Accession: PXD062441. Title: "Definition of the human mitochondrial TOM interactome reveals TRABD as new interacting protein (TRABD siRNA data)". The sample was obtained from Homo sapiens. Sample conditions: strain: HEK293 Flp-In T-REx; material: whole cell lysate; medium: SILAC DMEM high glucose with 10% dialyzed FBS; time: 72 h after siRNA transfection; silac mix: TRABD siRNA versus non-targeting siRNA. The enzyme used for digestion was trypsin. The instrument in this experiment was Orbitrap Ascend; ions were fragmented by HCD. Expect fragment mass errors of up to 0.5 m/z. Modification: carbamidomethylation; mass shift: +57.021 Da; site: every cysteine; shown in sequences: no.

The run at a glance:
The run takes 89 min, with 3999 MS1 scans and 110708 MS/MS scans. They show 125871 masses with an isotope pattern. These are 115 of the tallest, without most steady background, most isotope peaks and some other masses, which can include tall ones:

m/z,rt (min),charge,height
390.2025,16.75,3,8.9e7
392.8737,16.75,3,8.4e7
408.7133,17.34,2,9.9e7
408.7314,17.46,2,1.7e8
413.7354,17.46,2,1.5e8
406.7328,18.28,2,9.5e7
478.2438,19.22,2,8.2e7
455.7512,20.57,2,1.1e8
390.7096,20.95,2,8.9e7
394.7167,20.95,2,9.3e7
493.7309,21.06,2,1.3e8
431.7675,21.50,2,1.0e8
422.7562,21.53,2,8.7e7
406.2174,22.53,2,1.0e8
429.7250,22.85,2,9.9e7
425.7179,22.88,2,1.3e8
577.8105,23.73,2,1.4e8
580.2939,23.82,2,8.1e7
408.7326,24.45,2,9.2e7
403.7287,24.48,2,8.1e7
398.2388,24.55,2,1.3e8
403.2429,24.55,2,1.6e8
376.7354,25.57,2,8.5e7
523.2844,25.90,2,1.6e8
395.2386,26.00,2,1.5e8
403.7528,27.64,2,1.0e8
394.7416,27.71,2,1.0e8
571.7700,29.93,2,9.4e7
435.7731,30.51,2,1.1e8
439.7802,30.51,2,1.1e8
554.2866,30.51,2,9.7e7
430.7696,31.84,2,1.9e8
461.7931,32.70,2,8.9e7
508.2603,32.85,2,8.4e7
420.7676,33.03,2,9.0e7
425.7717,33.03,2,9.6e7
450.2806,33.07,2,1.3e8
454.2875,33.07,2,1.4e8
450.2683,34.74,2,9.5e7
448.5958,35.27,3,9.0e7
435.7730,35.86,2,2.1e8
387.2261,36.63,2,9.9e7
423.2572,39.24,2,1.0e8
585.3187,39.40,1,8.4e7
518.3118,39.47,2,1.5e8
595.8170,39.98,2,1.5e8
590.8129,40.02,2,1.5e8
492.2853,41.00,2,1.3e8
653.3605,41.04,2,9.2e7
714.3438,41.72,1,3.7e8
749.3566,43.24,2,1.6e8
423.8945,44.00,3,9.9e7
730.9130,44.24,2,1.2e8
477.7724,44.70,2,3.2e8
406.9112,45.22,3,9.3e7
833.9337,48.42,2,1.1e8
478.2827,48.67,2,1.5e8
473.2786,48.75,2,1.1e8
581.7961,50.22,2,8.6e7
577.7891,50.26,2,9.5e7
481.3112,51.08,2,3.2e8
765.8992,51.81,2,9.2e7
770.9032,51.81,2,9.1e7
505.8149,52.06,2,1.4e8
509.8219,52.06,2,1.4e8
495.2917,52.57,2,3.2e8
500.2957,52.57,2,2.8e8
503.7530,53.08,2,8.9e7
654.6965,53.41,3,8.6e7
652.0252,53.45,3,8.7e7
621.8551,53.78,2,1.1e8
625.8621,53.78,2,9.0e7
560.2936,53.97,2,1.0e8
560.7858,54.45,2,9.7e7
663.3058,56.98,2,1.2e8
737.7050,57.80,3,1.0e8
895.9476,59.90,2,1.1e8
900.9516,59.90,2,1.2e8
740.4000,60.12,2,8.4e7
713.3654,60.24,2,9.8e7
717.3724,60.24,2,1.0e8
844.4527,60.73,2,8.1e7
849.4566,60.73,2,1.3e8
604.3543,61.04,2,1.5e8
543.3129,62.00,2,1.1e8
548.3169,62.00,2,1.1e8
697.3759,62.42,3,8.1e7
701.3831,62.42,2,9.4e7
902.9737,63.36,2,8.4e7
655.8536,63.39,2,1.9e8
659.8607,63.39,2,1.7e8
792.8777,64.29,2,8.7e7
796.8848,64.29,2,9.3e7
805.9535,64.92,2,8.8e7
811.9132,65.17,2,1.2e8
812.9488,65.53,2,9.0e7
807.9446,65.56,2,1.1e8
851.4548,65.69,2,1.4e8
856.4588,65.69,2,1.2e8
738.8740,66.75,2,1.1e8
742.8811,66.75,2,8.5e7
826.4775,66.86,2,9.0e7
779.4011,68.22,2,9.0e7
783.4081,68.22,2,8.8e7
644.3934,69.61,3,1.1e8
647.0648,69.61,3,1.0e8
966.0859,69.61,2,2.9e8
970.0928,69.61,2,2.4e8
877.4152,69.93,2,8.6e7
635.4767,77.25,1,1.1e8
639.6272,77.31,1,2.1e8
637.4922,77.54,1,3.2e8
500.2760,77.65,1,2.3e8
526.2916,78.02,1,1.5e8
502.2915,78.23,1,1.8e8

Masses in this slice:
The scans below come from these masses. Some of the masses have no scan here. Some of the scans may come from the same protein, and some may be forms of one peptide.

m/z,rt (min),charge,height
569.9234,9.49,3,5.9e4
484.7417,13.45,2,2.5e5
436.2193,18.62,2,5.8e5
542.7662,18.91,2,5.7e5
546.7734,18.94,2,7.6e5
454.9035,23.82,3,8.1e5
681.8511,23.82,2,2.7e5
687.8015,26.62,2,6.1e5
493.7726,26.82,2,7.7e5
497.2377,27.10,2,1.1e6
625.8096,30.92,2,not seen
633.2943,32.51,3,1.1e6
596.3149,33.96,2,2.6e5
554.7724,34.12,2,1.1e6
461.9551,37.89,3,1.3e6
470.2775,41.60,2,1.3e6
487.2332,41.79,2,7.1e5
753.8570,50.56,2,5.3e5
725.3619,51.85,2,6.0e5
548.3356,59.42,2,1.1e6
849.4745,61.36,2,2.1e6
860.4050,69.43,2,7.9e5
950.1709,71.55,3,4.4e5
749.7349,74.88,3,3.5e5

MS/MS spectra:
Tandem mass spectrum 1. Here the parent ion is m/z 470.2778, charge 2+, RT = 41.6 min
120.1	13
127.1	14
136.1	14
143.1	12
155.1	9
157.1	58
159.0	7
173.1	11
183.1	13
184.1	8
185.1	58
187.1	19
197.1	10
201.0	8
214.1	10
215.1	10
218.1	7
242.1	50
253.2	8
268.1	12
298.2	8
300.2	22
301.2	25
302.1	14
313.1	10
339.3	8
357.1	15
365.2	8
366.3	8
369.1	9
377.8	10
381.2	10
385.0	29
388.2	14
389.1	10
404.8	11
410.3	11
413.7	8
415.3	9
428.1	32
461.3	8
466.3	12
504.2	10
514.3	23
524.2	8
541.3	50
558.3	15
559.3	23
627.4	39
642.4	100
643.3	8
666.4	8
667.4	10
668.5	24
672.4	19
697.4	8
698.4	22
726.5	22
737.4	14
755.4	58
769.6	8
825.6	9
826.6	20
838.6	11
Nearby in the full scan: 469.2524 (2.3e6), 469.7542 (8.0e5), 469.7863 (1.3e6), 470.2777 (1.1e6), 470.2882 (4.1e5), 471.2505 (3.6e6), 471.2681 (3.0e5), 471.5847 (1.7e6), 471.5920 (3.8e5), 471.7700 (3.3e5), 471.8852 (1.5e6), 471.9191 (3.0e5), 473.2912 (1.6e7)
Fragment matches: 242.1 (y2 +GR[Label:13C(6)15N(4)]) | 357.1 (y3 +D) | 428.1 (y4 +A) | 541.3 (y5 +L) | 642.4 (y6 +T) | 755.4 (y7 +L) | 298.2 (b3 +ALL) | 698.4 (b7) | 524.2 (y5-17) | 381.2 (b4-18) | 157.1 (a2) | 185.1 (y1 or b2) | 737.4 (b8-18 or y7-18) | 461.3 (parent-18^2+) | 643.3 (y6 M+1)
Ranked matches:
1. ALLTLADGR[Label:13C(6)15N(4)] (near certain, 99%)
Protein: Annexin A3 (ANXA3, P12429)

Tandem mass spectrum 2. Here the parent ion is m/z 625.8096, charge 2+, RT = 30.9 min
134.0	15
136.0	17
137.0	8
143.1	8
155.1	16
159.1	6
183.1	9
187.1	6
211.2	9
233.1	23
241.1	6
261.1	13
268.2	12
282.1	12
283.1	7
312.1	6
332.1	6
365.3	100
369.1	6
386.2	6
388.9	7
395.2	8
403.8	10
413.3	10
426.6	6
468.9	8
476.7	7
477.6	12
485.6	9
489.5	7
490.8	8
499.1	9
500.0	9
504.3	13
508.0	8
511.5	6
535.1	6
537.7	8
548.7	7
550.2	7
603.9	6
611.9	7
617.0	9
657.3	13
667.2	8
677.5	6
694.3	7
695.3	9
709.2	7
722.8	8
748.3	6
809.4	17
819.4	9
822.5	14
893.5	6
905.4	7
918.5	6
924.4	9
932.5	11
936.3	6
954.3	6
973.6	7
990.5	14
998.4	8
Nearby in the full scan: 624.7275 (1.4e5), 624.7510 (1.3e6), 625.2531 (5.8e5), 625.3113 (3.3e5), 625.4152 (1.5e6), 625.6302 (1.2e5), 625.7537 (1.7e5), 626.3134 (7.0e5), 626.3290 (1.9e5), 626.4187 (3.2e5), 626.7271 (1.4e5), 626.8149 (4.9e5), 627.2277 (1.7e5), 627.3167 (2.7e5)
Fragment matches: 155.1 (y1 +K[Label:13C(6)15N(2)]) | 990.5 (y8) | 261.1 (b2 +FL) | 677.5 (b6) | 233.1 (a2) | 617.0 (parent-18^2+) | 136.0 (immonium Y)
Ranked matches:
1. FLSAEEYQQK[Label:13C(6)15N(2)] (likely, 75%)
Protein: N-terminal kinase-like protein (SCYL1, Q96KG9), if the peptide is right

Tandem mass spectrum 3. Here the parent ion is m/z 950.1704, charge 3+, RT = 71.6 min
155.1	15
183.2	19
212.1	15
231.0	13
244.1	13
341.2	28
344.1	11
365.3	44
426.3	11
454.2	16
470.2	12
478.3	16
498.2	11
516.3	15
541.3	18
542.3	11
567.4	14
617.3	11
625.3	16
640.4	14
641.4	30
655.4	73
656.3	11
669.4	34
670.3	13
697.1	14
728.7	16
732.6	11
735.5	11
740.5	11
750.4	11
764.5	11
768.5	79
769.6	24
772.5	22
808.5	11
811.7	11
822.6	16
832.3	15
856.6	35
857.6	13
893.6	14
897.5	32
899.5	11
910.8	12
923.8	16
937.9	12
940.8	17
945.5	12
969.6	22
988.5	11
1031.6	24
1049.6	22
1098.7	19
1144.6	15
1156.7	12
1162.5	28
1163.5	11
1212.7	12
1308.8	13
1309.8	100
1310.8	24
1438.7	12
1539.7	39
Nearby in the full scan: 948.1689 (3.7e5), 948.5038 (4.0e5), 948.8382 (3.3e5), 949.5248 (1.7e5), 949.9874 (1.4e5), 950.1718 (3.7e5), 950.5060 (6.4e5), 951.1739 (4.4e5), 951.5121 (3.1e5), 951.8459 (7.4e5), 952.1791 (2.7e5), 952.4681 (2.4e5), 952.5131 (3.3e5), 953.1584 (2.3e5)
Fragment matches: 155.1 (y1 +K[Label:13C(6)15N(2)]) | 365.3 (y3 +PI) | 478.3 (y4 +L) | 641.4 (y5 +Y) | 856.6 (y7 +SQ) | 969.6 (y8 +I) | 1098.7 (y9 +E) | 1212.7 (y10 +N) | 1438.7 (y12 +EP) | 669.4 (b6) | 768.5 (b7 +V) | 1049.6 (b10 +PPS) | 1162.5 (b11 +L) | 655.4 (b12^2+ +F) | 940.8 (b17^2+) | 750.4 (b7-18) | 1144.6 (b11-18) | 697.1 (b13-18^2+) | 740.5 (a7) | 183.2 (b2-18 or y3^2+) | 1031.6 (b19-18^2+ or b10-18) | 1309.8 (y11 or b12) | 1539.7 (y13 or b14) | 670.3 (b6 M+1) | 857.6 (y7 M+1) | 1163.5 (b11 M+1)
Ranked matches:
1. ISSLMHVPPSLFTEPNEISQYLPIK[Label:13C(6)15N(2)] (near certain, 99%)
Protein: TIP41-like protein (TIPRL, O75663)

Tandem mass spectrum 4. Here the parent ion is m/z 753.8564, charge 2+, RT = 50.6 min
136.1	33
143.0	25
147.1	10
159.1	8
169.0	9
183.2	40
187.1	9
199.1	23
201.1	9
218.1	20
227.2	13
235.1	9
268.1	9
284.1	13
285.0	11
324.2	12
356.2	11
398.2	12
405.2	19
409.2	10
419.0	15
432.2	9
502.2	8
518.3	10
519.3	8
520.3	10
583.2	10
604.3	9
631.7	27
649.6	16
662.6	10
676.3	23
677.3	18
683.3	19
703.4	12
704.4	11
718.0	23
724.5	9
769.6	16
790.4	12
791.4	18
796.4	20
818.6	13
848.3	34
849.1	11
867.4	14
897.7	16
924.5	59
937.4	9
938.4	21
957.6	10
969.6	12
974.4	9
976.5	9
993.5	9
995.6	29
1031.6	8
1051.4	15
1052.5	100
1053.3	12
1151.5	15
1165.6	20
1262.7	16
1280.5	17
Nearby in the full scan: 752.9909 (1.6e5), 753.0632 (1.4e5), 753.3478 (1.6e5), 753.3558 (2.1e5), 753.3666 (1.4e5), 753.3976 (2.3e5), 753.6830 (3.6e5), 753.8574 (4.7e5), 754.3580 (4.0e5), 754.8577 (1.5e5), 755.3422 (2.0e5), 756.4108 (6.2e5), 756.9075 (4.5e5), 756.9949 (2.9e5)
Fragment matches: 405.2 (y3 +YGR[Label:13C(6)15N(4)]) | 520.3 (y4 +D) | 683.3 (y5 +Y) | 796.4 (y6 +L) | 867.4 (y7 +A) | 924.5 (y8 +G) | 995.6 (y9 +A) | 1052.5 (y10 +G) | 1165.6 (y11 +I) | 1262.7 (y12 +P) | 227.2 (b2-18) | 324.2 (b3-18) | 583.2 (b6 or y11^2+) | 136.1 (immonium Y) | 1053.3 (y10 M+1)
Ranked matches:
1. EDPIGAGALYDYGR[Label:13C(6)15N(4)] (near certain, 99%)
Protein: NADH-ubiquinone oxidoreductase chain 6 (MT-ND6, P03923)

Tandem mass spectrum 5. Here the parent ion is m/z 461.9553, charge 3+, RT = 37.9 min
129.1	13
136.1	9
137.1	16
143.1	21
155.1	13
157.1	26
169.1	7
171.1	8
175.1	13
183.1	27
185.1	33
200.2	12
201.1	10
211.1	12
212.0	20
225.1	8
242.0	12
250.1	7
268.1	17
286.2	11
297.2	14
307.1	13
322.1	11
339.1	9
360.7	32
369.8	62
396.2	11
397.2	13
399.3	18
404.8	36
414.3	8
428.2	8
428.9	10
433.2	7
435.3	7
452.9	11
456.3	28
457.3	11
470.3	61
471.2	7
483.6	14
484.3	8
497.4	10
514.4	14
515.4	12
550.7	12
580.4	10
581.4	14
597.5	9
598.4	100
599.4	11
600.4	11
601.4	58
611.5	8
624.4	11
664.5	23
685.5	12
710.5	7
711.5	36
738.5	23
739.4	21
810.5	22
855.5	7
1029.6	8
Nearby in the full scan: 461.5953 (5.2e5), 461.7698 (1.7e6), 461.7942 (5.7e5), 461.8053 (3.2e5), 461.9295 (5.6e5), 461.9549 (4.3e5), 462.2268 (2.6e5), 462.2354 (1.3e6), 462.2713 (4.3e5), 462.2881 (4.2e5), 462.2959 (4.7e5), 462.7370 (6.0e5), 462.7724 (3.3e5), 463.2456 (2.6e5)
Fragment matches: 155.1 (y1 +K[Label:13C(6)15N(2)]) | 268.1 (y2 +I) | 397.2 (y3 +E) | 664.5 (y6 +PAV) | 1029.6 (y10) | 600.4 (y12^2+ +VA) | 185.1 (b2 +IA) | 497.4 (b6) | 360.7 (b8^2+ +SK[Label:13C(6)15N(2)]) | 137.1 (y1-18) | 250.1 (y2-18) | 435.3 (y8-18^2+) | 157.1 (a2) | 456.3 (parent-18^3+)
Ranked matches:
1. IAVAAASK[Label:13C(6)15N(2)]PAVEIK[Label:13C(6)15N(2)] (near certain, 99%)
Protein: Cellular retinoic acid-binding protein 2 (CRABP2, P29373)

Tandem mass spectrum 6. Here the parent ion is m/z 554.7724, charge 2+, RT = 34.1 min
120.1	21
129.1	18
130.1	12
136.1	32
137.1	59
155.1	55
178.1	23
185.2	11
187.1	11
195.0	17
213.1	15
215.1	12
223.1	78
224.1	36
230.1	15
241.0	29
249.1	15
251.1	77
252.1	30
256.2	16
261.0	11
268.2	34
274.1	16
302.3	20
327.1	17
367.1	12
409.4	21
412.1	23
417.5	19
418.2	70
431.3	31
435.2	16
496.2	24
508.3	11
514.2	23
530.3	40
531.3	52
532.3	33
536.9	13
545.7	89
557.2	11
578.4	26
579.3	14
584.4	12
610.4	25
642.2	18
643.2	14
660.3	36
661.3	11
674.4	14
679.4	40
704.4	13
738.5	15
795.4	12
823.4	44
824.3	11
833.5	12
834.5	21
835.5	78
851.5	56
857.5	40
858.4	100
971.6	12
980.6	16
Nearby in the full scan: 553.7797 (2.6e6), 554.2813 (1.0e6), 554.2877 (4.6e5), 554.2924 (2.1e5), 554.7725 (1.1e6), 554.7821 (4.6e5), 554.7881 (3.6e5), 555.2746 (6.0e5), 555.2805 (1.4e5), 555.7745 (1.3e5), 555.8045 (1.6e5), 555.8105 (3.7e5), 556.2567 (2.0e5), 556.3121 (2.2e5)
Fragment matches: 155.1 (y1 +K[Label:13C(6)15N(2)]) | 268.2 (y2 +I) | 431.3 (y3 +Y) | 578.4 (y4 +F) | 679.4 (y5 +T) | 851.5 (y7 +GD) | 980.6 (y8 +E) | 531.3 (b5) | 137.1 (y1-18) | 833.5 (y7-18) | 241.0 (b2-17) | 412.1 (b4-18) | 514.2 (b5-17) | 660.3 (b6-18) | 230.1 (a2) | 545.7 (parent-18^2+) | 120.1 (immonium F) | 136.1 (immonium Y)
Ranked matches:
1. QEGDTFYIK[Label:13C(6)15N(2)] (near certain, 99%)
Protein: Cellular retinoic acid-binding protein 2 (CRABP2, P29373)

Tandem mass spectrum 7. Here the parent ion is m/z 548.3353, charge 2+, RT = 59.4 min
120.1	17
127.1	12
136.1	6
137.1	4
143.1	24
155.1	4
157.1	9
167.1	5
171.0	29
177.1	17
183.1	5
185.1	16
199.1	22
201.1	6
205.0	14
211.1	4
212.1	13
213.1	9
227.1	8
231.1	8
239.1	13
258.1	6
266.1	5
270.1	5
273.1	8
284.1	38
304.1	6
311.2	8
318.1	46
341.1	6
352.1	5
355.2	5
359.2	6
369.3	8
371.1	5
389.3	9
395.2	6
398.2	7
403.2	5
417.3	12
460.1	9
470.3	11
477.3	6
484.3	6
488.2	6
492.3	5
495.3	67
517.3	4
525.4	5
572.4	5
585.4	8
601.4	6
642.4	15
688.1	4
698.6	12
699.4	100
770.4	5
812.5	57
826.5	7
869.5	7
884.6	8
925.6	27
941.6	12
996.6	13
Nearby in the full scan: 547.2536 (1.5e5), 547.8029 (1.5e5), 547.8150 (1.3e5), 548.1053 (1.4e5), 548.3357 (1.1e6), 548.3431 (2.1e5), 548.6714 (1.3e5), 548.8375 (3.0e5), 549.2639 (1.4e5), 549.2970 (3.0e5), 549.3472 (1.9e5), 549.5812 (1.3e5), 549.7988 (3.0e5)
Fragment matches: 155.1 (y1 +K[Label:13C(6)15N(2)]) | 212.1 (y2 +G) | 311.2 (y3 +V) | 398.2 (y4 +S) | 495.3 (y5 +P) | 642.4 (y6 +F) | 699.4 (y7 +G) | 812.5 (y8 +I) | 925.6 (y9 +L) | 996.6 (y10 +A) | 171.0 (b2 +VA) | 284.1 (b3 +L) | 601.4 (b6 +IGF) | 884.6 (b9 +PSV) | 941.6 (b10 +G) | 477.3 (y5-18) | 266.1 (b3-18) | 143.1 (a2) | 369.3 (a4) | 120.1 (immonium F)
Ranked matches:
1. VALIGFPSVGK[Label:13C(6)15N(2)] (near certain, 99%)
Protein: Developmentally-regulated GTP-binding protein 2 (DRG2, P55039)

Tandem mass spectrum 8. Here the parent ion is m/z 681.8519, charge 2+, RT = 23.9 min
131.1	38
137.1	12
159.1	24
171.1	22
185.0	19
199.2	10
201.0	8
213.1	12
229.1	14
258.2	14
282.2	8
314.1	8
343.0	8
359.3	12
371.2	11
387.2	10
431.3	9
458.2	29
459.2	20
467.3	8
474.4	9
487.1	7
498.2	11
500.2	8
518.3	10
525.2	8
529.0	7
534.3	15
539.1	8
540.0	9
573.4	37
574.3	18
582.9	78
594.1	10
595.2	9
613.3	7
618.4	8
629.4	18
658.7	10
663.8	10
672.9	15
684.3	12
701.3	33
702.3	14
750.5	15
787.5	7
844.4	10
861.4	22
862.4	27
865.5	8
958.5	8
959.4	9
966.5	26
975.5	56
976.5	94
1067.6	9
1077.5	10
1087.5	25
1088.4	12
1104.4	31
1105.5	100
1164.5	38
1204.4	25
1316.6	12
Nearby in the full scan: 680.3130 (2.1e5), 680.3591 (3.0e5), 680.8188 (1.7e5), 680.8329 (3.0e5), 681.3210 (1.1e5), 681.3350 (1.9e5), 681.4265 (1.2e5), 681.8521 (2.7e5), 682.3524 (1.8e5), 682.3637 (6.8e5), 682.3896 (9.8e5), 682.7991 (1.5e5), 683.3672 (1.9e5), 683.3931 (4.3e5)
Fragment matches: 500.2 (y4) | 865.5 (y7 +DHI) | 966.5 (y8 +T) | 1067.6 (y9 +T) | 534.3 (y9^2+) | 1164.5 (y10 +P) | 582.9 (y10^2+) | 199.2 (b2 +VV) | 498.2 (b5 +PTT) | 137.1 (y1-18) | 525.2 (y9-18^2+) | 171.1 (a2) | 750.5 (y6 or b7) | 672.9 (parent-18^2+)
Ranked matches:
1. VVPTTDHIDTEK[Label:13C(6)15N(2)] (near certain, 99%)
Protein: TIP41-like protein (TIPRL, O75663)

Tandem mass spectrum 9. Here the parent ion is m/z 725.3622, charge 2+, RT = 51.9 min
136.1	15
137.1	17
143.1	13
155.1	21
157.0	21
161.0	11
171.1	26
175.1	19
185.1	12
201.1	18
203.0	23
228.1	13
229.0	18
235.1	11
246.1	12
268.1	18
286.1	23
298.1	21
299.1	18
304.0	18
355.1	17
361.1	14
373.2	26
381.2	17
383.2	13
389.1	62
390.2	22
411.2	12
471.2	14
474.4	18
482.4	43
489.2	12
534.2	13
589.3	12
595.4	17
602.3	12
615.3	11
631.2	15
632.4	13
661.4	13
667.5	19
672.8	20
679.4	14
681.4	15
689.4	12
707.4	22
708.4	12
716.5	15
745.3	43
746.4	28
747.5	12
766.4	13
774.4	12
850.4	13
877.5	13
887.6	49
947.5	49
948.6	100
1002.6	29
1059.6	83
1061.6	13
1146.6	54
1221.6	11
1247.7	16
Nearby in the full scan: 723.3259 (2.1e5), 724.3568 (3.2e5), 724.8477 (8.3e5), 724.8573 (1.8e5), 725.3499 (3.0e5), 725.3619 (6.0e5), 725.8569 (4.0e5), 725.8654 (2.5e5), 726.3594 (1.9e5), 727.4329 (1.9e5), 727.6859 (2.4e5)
Fragment matches: 155.1 (y1 +K[Label:13C(6)15N(2)]) | 268.1 (y2 +L) | 381.2 (y3 +L) | 482.4 (y4 +T) | 595.4 (y5 +I) | 887.6 (y7 +YE) | 1002.6 (y8 +D) | 1059.6 (y9 +G) | 1146.6 (y10 +S) | 1247.7 (y11 +T) | 203.0 (b2 +SD) | 304.0 (b3 +T) | 137.1 (y1-18) | 707.4 (y6-17) | 185.1 (b2-18) | 286.1 (b3-18) | 373.2 (b4-18) | 175.1 (a2) | 716.5 (parent-18^2+) | 136.1 (immonium Y) | 708.4 (y6-17 M+1)
Ranked matches:
1. SDTSGDYEITLLK[Label:13C(6)15N(2)] (near certain, 99%)
Protein: Annexin A3 (ANXA3, P12429)

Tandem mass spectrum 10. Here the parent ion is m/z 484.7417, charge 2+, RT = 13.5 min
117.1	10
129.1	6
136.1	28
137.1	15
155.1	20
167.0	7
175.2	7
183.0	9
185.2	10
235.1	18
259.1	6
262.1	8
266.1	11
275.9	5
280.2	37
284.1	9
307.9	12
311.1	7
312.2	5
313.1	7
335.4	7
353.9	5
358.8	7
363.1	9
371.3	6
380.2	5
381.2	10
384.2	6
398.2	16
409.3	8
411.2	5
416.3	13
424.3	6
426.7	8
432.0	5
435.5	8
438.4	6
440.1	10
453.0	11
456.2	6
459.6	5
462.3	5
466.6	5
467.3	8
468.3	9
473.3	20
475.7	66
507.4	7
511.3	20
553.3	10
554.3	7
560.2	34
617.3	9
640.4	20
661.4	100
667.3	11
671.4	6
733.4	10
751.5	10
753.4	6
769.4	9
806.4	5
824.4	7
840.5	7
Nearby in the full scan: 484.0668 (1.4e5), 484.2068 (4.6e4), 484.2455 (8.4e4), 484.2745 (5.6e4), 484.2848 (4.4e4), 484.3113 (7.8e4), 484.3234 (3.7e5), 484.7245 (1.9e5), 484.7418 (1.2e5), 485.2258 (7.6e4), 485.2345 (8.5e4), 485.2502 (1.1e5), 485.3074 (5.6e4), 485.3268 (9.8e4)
Fragment matches: 155.1 (y1 +K[Label:13C(6)15N(2)]) | 284.1 (y2 +E) | 398.2 (y3 +N) | 511.3 (y4 +L) | 640.4 (y5 +E) | 769.4 (y6 +E) | 840.5 (y7 +A) | 380.2 (y3-18) | 381.2 (y3-17) | 183.0 (b2-17) | 311.1 (b3-18) | 440.1 (b4-18) | 553.3 (b5-18) | 667.3 (b6-18) | 475.7 (parent-18^2+)
Ranked matches:
1. QAEELNEK[Label:13C(6)15N(2)] (near certain, 99%)
Protein: ATP-dependent DNA helicase Q1 (RECQL, P46063)

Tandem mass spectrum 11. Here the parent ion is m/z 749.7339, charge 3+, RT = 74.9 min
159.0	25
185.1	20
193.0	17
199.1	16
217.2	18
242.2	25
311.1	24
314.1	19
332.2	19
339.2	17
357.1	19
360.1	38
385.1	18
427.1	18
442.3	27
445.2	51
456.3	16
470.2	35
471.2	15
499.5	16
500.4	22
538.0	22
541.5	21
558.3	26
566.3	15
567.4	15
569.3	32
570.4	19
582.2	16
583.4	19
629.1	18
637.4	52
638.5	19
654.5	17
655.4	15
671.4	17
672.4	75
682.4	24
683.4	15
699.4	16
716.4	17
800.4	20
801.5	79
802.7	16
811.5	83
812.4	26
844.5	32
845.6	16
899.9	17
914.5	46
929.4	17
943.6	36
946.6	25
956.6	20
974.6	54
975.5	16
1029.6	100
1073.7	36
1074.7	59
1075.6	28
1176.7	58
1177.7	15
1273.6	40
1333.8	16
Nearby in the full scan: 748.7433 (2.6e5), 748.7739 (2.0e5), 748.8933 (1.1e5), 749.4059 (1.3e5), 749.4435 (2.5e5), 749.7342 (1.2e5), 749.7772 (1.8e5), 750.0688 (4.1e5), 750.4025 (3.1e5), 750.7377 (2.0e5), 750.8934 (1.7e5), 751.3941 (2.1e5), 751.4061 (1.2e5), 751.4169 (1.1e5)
Fragment matches: 185.1 (y1 +R[Label:13C(6)15N(4)]) | 332.2 (y2 +F) | 445.2 (y3 +I) | 558.3 (y4 +I) | 672.4 (y5 +N) | 801.5 (y6 +E) | 914.5 (y7 +L) | 1029.6 (y8 +D) | 1176.7 (y9 +F) | 1273.6 (y10 +P) | 637.4 (y10^2+) | 1074.7 (y18^2+) | 456.3 (b5) | 569.3 (b6 +I) | 682.4 (b7 +I) | 811.5 (b8 +E) | 974.6 (b9 +Y) | 1333.8 (b12 +PFD) | 314.1 (y2-18) | 802.7 (y6 M+1) | 812.4 (b8 M+1) | 1177.7 (y9 M+1)
Ranked matches:
1. VPTTGIIEYPFDLENIIFR[Label:13C(6)15N(4)] (near certain, 99%)
Protein: Guanine nucleotide-binding protein subunit alpha-11 (GNA11, P29992) (or a close relative)

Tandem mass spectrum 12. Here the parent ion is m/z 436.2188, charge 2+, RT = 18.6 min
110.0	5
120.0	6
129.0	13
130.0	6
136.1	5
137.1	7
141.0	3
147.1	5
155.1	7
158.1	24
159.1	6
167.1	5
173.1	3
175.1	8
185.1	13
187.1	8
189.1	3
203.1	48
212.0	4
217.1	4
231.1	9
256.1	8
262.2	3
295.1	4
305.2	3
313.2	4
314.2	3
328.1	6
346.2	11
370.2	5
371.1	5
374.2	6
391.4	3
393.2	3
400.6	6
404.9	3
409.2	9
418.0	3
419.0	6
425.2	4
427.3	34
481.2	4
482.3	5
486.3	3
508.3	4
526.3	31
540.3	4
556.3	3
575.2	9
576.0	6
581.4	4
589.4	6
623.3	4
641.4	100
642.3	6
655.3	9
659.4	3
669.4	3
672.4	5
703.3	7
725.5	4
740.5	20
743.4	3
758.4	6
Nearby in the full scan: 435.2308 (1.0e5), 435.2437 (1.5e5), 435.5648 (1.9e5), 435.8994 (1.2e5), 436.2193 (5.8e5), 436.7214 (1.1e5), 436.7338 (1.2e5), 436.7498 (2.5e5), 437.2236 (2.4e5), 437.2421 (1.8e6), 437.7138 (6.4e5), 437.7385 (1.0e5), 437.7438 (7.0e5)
Fragment matches: 185.1 (y1 +R[Label:13C(6)15N(4)]) | 313.2 (y2 +Q) | 370.2 (y3 +G) | 526.3 (y5 +VG) | 641.4 (y6 +D) | 740.5 (y7 +V) | 231.1 (b2 +MV) | 346.2 (b3 +D) | 167.1 (y1-18) | 409.2 (y4-18) | 623.3 (y6-18) | 328.1 (b3-18) | 669.4 (b7-18) | 203.1 (a2) | 642.3 (y6 M+1)
Ranked matches:
1. MVDVGGQR[Label:13C(6)15N(4)] (near certain, 99%)
Protein: Guanine nucleotide-binding protein subunit alpha-11 (GNA11, P29992) (or a close relative)

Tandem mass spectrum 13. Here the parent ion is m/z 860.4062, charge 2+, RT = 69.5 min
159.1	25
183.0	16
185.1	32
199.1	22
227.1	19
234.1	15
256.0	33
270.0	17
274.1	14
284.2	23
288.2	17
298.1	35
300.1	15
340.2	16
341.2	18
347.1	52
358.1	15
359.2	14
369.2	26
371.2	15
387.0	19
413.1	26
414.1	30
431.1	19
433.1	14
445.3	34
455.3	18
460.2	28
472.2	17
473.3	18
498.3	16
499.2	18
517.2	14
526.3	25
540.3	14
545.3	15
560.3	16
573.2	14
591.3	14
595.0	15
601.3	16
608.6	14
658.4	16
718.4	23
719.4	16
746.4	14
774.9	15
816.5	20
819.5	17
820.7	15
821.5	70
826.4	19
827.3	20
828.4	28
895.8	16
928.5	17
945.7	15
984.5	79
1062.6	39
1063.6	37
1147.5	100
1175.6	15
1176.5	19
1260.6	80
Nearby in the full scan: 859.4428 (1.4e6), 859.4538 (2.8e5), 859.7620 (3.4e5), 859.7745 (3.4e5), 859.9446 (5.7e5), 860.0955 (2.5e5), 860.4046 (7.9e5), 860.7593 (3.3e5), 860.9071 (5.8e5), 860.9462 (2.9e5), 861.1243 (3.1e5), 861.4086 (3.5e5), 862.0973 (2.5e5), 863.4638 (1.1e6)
Fragment matches: 185.1 (y1 +R[Label:13C(6)15N(4)]) | 445.3 (y3 +IF) | 560.3 (y4 +D) | 821.5 (y7 +GFG) | 984.5 (y8 +Y) | 1147.5 (y9 +Y) | 1260.6 (y10 +L) | 347.1 (b3 +ADC) | 460.2 (b4 +I) | 573.2 (b5 +L) | 746.4 (y6-18) | 159.1 (a2) | 545.3 (a5)
Ranked matches:
1. ADCILYYGFGDIFR[Label:13C(6)15N(4)] (near certain, 99%)
Protein: ATP-dependent DNA helicase Q1 (RECQL, P46063)

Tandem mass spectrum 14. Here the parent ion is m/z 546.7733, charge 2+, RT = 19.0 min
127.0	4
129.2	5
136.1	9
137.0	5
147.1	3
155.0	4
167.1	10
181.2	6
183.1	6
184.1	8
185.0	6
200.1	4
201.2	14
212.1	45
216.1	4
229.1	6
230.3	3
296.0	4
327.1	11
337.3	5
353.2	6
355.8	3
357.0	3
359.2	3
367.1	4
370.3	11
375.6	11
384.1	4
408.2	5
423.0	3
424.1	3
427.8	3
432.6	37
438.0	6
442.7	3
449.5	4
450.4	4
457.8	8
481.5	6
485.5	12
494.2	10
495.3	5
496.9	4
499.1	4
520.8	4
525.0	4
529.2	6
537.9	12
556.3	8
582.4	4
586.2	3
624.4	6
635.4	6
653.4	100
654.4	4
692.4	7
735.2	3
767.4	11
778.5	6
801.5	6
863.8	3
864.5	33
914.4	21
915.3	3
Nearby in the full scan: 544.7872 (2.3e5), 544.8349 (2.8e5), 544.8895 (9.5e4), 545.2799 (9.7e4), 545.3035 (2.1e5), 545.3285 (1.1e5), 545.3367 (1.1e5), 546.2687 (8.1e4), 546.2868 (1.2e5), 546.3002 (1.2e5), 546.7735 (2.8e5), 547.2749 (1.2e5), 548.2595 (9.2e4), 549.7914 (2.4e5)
Fragment matches: 370.3 (y3 +SQK[Label:13C(6)15N(2)]) | 485.5 (y4 +D) | 556.3 (y5 +A) | 653.4 (y6 +P) | 327.1 (y6^2+) | 767.4 (y7 +N) | 864.5 (y8 +P) | 432.6 (y8^2+) | 635.4 (y6-18) | 201.2 (a2) | 537.9 (parent-18^2+) | 654.4 (y6 M+1)
Ranked matches:
1. IDPNPADSQK[Label:13C(6)15N(2)] (near certain, 99%)
Protein: TIP41-like protein (TIPRL, O75663)

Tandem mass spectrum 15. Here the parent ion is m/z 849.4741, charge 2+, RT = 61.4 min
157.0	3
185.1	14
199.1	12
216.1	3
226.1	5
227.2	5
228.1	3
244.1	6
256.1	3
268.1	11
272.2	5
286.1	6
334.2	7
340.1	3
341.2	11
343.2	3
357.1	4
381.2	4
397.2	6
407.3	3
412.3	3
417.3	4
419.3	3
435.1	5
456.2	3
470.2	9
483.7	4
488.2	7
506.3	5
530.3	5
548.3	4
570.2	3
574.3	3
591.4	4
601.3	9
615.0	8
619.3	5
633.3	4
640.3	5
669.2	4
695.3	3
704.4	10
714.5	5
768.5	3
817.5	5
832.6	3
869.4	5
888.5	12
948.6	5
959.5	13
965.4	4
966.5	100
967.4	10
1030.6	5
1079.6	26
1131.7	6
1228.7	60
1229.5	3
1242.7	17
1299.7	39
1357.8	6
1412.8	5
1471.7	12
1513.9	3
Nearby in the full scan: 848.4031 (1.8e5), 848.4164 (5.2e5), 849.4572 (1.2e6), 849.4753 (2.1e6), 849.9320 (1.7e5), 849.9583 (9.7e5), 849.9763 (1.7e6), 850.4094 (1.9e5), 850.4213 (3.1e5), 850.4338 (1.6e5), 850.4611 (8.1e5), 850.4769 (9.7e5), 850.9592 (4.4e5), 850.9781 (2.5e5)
Fragment matches: 397.2 (y3 +VLR[Label:13C(6)15N(4)]) | 640.3 (y5 +QD) | 768.5 (y6 +Q) | 869.4 (y7 +T) | 966.5 (y8 +P) | 1079.6 (y9 +L) | 1242.7 (y10 +Y) | 1299.7 (y11 +G) | 1412.8 (y12 +L) | 286.1 (b3 +IAT) | 456.2 (b5 +LG) | 619.3 (b6 +Y) | 948.6 (y8-18) | 268.1 (b3-18) | 381.2 (b4-18) | 601.3 (b6-18) | 714.5 (b7-18) | 591.4 (a6) | 704.4 (a7) | 1030.6 (a10) | 185.1 (y1 or b2) | 967.4 (y8 M+1)
Ranked matches:
1. IATLGYLPTQQDVLR[Label:13C(6)15N(4)] (near certain, 99%)
Protein: Guanine nucleotide-binding protein subunit alpha-11 (GNA11, P29992)

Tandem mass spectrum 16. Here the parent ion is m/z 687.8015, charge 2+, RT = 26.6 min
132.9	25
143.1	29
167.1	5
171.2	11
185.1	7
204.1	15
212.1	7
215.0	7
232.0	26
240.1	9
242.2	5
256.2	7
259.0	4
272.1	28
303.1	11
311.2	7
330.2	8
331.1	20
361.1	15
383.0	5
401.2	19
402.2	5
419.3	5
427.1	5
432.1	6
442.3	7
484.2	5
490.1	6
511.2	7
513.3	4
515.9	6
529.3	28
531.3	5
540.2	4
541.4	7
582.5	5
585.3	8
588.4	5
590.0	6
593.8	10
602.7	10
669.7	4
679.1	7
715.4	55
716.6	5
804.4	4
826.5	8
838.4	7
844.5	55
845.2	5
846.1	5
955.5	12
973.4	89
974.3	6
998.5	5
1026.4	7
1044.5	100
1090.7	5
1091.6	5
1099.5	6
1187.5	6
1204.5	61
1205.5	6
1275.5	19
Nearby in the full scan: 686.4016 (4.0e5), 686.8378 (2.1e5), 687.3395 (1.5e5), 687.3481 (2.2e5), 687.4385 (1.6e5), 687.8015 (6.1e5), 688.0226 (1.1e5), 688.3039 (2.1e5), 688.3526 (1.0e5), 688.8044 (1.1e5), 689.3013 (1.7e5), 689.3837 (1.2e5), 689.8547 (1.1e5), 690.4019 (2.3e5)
Fragment matches: 185.1 (y1 +R[Label:13C(6)15N(4)]) | 272.1 (y2 +S) | 401.2 (y3 +E) | 529.3 (y4 +Q) | 715.4 (y5 +W) | 844.5 (y6 +E) | 973.4 (y7 +E) | 1044.5 (y8 +A) | 1204.5 (y9 +C) | 602.7 (y9^2+) | 1275.5 (y10 +A) | 171.2 (b2 +VA) | 331.1 (b3 +C) | 402.2 (b4 +A) | 531.3 (b5 +E) | 167.1 (y1-18) | 511.2 (y4-18) | 826.5 (y6-18) | 955.5 (y7-18) | 1026.4 (y8-18) | 1187.5 (y9-17) | 593.8 (y9-18^2+) | 513.3 (b5-18) | 143.1 (a2) | 303.1 (a3) | 716.6 (y5 M+1) | 1205.5 (y9 M+1)
Ranked matches:
1. VACAEEWQESR[Label:13C(6)15N(4)] (near certain, 99%)
Protein: TIP41-like protein (TIPRL, O75663)

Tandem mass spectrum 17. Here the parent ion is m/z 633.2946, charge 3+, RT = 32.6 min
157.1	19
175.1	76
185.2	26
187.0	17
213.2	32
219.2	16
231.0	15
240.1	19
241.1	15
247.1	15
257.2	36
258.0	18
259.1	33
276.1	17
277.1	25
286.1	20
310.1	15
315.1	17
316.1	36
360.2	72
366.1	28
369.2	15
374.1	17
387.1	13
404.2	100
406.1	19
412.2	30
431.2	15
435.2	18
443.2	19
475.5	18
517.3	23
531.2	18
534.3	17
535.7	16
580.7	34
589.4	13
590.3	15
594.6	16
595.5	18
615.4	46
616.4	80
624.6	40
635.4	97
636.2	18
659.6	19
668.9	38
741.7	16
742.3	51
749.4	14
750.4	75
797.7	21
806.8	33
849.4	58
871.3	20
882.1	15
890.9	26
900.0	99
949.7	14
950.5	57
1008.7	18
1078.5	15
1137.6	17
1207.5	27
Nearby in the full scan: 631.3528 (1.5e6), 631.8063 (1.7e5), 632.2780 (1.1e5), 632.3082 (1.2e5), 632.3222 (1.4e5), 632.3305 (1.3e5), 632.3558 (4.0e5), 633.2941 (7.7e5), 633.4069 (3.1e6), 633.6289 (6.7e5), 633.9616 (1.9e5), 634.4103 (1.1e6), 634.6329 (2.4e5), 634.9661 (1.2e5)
Fragment matches: 315.1 (y2 +CK[Label:13C(6)15N(2)]) | 412.2 (y3 +P) | 635.4 (y5 +GR[Label:13C(6)15N(4)]) | 750.4 (y6 +D) | 849.4 (y7 +V) | 950.5 (y8 +T) | 1078.5 (y9 +Q) | 360.2 (y9^3+) | 1207.5 (y10 +E) | 668.9 (y11^2+ +E) | 742.3 (y12^2+ +F) | 806.8 (y13^2+ +E) | 871.3 (y14^2+ +E) | 900.0 (y15^2+ +G) | 157.1 (b2 +VG) | 286.1 (b3 +E) | 595.5 (y10-18^2+) | 890.9 (y15-18^2+) | 387.1 (a4) | 534.3 (a5) | 636.2 (y5 M+1)
Ranked matches:
1. VGEEFEEQTVDGR[Label:13C(6)15N(4)]PCK[Label:13C(6)15N(2)] (near certain, 99%)
Protein: Cellular retinoic acid-binding protein 2 (CRABP2, P29373)

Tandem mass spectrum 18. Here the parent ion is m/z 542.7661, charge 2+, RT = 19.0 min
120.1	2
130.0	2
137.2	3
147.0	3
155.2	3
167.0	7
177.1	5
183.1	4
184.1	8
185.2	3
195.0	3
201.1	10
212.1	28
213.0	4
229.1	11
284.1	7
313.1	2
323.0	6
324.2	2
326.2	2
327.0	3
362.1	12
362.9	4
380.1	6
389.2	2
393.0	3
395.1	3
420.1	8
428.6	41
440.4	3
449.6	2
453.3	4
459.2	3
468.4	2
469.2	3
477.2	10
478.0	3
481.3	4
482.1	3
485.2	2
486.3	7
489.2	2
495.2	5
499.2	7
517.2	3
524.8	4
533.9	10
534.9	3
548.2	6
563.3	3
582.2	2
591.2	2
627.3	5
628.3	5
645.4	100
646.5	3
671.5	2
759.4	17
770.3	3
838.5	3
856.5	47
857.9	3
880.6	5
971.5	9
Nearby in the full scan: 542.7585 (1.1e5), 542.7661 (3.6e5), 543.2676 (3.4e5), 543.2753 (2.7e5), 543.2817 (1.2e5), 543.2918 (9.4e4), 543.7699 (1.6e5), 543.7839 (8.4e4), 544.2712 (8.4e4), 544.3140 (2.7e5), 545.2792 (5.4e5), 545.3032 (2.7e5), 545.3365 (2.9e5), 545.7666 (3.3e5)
Against scan 14, this peptide measures about 8.01 Da lighter. Shifted by that mass: that scan's y3 to 362.1, y4 to 477.2, y5 to 548.2, y6 to 645.4, y7 to 759.4.
Fragment matches: 147.0 (y1 +K) | 362.1 (y3 +SQ) | 477.2 (y4 +D) | 548.2 (y5 +A) | 645.4 (y6 +P) | 759.4 (y7 +N) | 856.5 (y8 +P) | 428.6 (y8^2+) | 971.5 (y9 +D) | 229.1 (b2 +ID) | 326.2 (b3 +P) | 459.2 (y4-18) | 627.3 (y6-18) | 838.5 (y8-18) | 212.1 (b2-17) | 591.2 (b6-17) | 201.1 (a2) | 533.9 (parent-18^2+) | 478.0 (y4 M+1) | 646.5 (y6 M+1)
Ranked matches:
1. IDPNPADSQK (near certain, 99%)
Protein: TIP41-like protein (TIPRL, O75663)

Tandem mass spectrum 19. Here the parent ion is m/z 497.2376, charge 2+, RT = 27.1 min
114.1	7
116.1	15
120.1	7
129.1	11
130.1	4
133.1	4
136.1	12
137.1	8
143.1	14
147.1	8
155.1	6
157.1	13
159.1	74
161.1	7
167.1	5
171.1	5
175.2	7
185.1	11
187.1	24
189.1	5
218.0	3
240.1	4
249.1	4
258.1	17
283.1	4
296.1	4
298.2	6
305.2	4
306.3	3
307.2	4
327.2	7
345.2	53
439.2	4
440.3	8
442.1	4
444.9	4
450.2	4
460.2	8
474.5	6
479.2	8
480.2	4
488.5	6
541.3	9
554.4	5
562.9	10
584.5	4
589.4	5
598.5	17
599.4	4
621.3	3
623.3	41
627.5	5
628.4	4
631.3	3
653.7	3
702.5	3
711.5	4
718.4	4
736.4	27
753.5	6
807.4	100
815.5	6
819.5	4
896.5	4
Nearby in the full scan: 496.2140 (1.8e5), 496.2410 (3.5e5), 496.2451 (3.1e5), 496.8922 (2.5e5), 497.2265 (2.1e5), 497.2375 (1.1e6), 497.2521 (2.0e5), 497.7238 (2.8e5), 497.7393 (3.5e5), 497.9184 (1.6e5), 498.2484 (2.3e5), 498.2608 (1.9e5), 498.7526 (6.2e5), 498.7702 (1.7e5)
Fragment matches: 185.1 (y1 +R[Label:13C(6)15N(4)]) | 345.2 (y2 +C) | 460.2 (y3 +D) | 623.3 (y4 +Y) | 736.4 (y5 +L) | 807.4 (y6 +A) | 187.1 (b2 +SV) | 258.1 (b3 +A) | 167.1 (y1-18) | 327.2 (y2-18) | 442.1 (y3-18) | 718.4 (y5-18) | 240.1 (b3-18) | 631.3 (b6-18) | 159.1 (a2) | 621.3 (a6) | 136.1 (immonium Y)
Ranked matches:
1. SVALYDCR[Label:13C(6)15N(4)] (near certain, 99%)
Protein: Periodic tryptophan protein 1 homolog (PWP1, Q13610)

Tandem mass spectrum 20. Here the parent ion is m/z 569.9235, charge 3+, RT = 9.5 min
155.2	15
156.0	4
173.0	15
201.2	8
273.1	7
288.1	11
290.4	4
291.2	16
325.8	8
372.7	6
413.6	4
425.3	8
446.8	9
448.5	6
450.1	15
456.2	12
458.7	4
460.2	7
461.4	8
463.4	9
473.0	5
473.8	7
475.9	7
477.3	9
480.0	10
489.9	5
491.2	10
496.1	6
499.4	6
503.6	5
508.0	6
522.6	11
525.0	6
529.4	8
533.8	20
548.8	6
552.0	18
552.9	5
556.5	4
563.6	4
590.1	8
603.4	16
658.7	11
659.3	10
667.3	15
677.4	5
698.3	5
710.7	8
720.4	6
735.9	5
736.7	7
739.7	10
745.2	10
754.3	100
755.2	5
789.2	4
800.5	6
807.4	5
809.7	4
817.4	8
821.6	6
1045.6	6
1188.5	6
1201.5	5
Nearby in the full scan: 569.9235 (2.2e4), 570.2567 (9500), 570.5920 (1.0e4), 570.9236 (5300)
Fragment matches: 155.2 (y1 +K[Label:13C(6)15N(2)]) | 291.2 (y2 +K[Label:13C(6)15N(2)]) | 463.4 (y4 +GD) | 720.4 (y6 +EQ) | 807.4 (y7 +S) | 473.0 (y8^2+ +H) | 603.4 (y10^2+ +TC) | 667.3 (y11^2+ +Q) | 754.3 (y13^2+ +SS) | 201.2 (b2 +AE) | 288.1 (b3 +S) | 173.0 (a2)
Ranked matches:
1. AESSQTCHSEQGDK[Label:13C(6)15N(2)]K[Label:13C(6)15N(2)] (near certain, 99%)
Protein: ATP-dependent DNA helicase Q1 (RECQL, P46063)

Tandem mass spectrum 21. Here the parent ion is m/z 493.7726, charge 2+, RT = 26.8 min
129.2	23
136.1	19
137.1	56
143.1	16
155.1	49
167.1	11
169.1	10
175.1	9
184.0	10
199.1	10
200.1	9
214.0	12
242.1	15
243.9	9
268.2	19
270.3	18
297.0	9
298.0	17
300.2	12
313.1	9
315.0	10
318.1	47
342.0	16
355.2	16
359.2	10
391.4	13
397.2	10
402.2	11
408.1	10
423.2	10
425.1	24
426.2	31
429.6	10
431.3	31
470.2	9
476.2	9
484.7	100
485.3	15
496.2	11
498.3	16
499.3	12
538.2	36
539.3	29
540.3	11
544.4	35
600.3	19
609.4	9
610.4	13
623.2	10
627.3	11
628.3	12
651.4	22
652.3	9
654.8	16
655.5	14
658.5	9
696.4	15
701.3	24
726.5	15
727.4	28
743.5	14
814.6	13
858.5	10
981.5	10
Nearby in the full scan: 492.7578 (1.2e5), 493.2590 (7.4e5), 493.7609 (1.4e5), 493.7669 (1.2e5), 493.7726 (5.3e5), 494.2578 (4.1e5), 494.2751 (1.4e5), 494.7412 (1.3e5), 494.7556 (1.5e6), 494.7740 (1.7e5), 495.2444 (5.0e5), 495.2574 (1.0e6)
Fragment matches: 155.1 (y1 +K[Label:13C(6)15N(2)]) | 318.1 (y2 +Y) | 431.3 (y3 +L) | 544.4 (y4 +I) | 743.5 (y6 +AQ) | 858.5 (y7 +D) | 243.9 (b2 +QD) | 315.0 (b3 +A) | 137.1 (y1-18) | 300.2 (y2-18) | 297.0 (b3-18) | 298.0 (b3-17) | 425.1 (b4-18) | 426.2 (b4-17) | 538.2 (b5-18) | 651.4 (b6-18) | 484.7 (parent-18^2+) | 136.1 (immonium Y)
Ranked matches:
1. QDAQILYK[Label:13C(6)15N(2)] (near certain, 99%)
Protein: Annexin A3 (ANXA3, P12429)

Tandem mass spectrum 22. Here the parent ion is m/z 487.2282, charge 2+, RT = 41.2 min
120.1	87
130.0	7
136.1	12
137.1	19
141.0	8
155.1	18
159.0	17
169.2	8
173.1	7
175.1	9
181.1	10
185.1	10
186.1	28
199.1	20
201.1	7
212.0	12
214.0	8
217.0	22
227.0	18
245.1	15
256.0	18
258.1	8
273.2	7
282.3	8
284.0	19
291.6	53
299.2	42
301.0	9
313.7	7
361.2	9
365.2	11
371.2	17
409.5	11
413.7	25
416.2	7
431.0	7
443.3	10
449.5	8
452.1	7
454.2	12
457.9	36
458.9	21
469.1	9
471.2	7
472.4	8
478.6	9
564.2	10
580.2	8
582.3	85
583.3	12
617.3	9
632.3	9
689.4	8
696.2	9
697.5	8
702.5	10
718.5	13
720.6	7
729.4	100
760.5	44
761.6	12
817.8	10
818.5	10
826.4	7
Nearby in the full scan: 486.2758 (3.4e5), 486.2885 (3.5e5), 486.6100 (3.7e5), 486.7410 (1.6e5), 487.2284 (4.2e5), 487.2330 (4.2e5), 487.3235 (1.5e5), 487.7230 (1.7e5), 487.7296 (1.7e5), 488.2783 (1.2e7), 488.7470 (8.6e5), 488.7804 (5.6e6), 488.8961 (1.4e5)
Fragment matches: 155.1 (y1 +K[Label:13C(6)15N(2)]) | 212.0 (y2 +G) | 299.2 (y3 +S) | 582.3 (y5 +PW) | 291.6 (y5^2+) | 729.4 (y6 +F) | 365.2 (y6^2+) | 245.1 (b2 +ED) | 137.1 (y1-18) | 826.4 (y7-18) | 227.0 (b2-18) | 471.2 (b4-18) | 120.1 (immonium F) | 159.0 (immonium W) | 583.3 (y5 M+1)
Ranked matches:
1. EDFPWSGK[Label:13C(6)15N(2)] (near certain, 99%)
Protein: ATP-dependent DNA helicase Q1 (RECQL, P46063)

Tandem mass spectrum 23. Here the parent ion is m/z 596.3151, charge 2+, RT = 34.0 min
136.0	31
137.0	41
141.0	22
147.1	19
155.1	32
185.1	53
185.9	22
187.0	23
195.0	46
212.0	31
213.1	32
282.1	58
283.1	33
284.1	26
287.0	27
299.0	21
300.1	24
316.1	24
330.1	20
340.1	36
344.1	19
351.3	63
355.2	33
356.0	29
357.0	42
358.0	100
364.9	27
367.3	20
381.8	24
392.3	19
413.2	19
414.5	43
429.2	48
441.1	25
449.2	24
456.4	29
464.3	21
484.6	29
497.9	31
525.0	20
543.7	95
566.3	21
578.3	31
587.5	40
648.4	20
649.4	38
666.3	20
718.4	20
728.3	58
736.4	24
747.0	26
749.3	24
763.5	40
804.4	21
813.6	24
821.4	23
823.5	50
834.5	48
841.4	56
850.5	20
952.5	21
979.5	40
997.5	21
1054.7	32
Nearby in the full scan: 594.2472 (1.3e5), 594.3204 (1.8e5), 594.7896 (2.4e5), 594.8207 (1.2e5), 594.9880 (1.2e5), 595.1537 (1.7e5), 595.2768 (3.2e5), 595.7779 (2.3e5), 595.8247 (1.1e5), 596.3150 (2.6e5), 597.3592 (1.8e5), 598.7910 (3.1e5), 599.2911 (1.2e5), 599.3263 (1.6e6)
Fragment matches: 155.1 (y1 +K[Label:13C(6)15N(2)]) | 351.3 (y3 +PV) | 464.3 (y4 +L) | 666.3 (y6 +SD) | 763.5 (y7 +P) | 834.5 (y8 +A) | 997.5 (y9 +Y) | 1054.7 (y10 +G) | 195.0 (b2 +HG) | 358.0 (b3 +Y) | 429.2 (b4 +A) | 728.3 (b7 +PSD) | 841.4 (b8 +L) | 340.1 (b3-18) | 330.1 (a3) | 587.5 (parent-18^2+) | 136.0 (immonium Y)
Ranked matches:
1. HGYAPSDLPVK[Label:13C(6)15N(2)] (near certain, 99%)
Protein: General transcription factor 3C polypeptide 5 (GTF3C5, Q9Y5Q8)

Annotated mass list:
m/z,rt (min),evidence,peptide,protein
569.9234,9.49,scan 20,AESSQTCHSEQGDK[Label:13C(6)15N(2)]K[Label:13C(6)15N(2)],RECQL
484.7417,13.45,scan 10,QAEELNEK[Label:13C(6)15N(2)],RECQL
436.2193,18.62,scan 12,MVDVGGQR[Label:13C(6)15N(4)],GNA11 (or a close relative)
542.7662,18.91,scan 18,IDPNPADSQK,TIPRL
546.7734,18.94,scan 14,IDPNPADSQK[Label:13C(6)15N(2)],TIPRL
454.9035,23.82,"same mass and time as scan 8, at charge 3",VVPTTDHIDTEK[Label:13C(6)15N(2)],TIPRL
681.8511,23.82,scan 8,VVPTTDHIDTEK[Label:13C(6)15N(2)],TIPRL
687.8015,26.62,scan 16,VACAEEWQESR[Label:13C(6)15N(4)],TIPRL
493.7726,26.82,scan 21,QDAQILYK[Label:13C(6)15N(2)],ANXA3
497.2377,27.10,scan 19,SVALYDCR[Label:13C(6)15N(4)],PWP1
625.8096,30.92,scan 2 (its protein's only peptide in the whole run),FLSAEEYQQK[Label:13C(6)15N(2)] (uncertain),"SCYL1, if the peptide is right (rests on one peptide)"
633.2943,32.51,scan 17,VGEEFEEQTVDGR[Label:13C(6)15N(4)]PCK[Label:13C(6)15N(2)],CRABP2
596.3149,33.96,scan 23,HGYAPSDLPVK[Label:13C(6)15N(2)],GTF3C5
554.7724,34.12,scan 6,QEGDTFYIK[Label:13C(6)15N(2)],CRABP2
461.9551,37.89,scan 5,IAVAAASK[Label:13C(6)15N(2)]PAVEIK[Label:13C(6)15N(2)],CRABP2
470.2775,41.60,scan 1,ALLTLADGR[Label:13C(6)15N(4)],ANXA3
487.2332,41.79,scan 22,EDFPWSGK[Label:13C(6)15N(2)],RECQL
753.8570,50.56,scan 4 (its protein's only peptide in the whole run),EDPIGAGALYDYGR[Label:13C(6)15N(4)],MT-ND6 (rests on one peptide)
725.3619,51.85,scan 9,SDTSGDYEITLLK[Label:13C(6)15N(2)],ANXA3
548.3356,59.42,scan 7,VALIGFPSVGK[Label:13C(6)15N(2)],DRG2
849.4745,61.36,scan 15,IATLGYLPTQQDVLR[Label:13C(6)15N(4)],GNA11
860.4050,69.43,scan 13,ADCILYYGFGDIFR[Label:13C(6)15N(4)],RECQL
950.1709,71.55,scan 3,ISSLMHVPPSLFTEPNEISQYLPIK[Label:13C(6)15N(2)],TIPRL
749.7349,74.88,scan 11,VPTTGIIEYPFDLENIIFR[Label:13C(6)15N(4)],GNA11 (or a close relative)

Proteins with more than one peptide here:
- Scans 1, 9 and 21: 3 peptides of Annexin A3 (ANXA3, P12429). These scans cover residues 155-163, 177-184 and 305-317 of its 323 residues.
- Scans 3, 8, 14, 16 and 18: 4 peptides of TIP41-like protein (TIPRL, O75663). These scans cover residues 85-95, 129-140, 221-245 and 258-267 of its 272 residues.
- Scans 5, 6 and 17: 3 peptides of Cellular retinoic acid-binding protein 2 (CRABP2, P29373). These scans cover residues 32-54 and 68-83 of its 138 residues.
- Scans 10, 13, 20 and 22: 4 peptides of ATP-dependent DNA helicase Q1 (RECQL, P46063). These scans cover residues 71-78, 412-425, 502-509 and 600-614 of its 649 residues.
- Scans 11, 12 and 15: 3 peptides of Guanine nucleotide-binding protein subunit alpha-11 (GNA11, P29992). These scans cover residues 167-181 and 184-210 of its 359 residues. 2 of the peptides could also come from a close relative.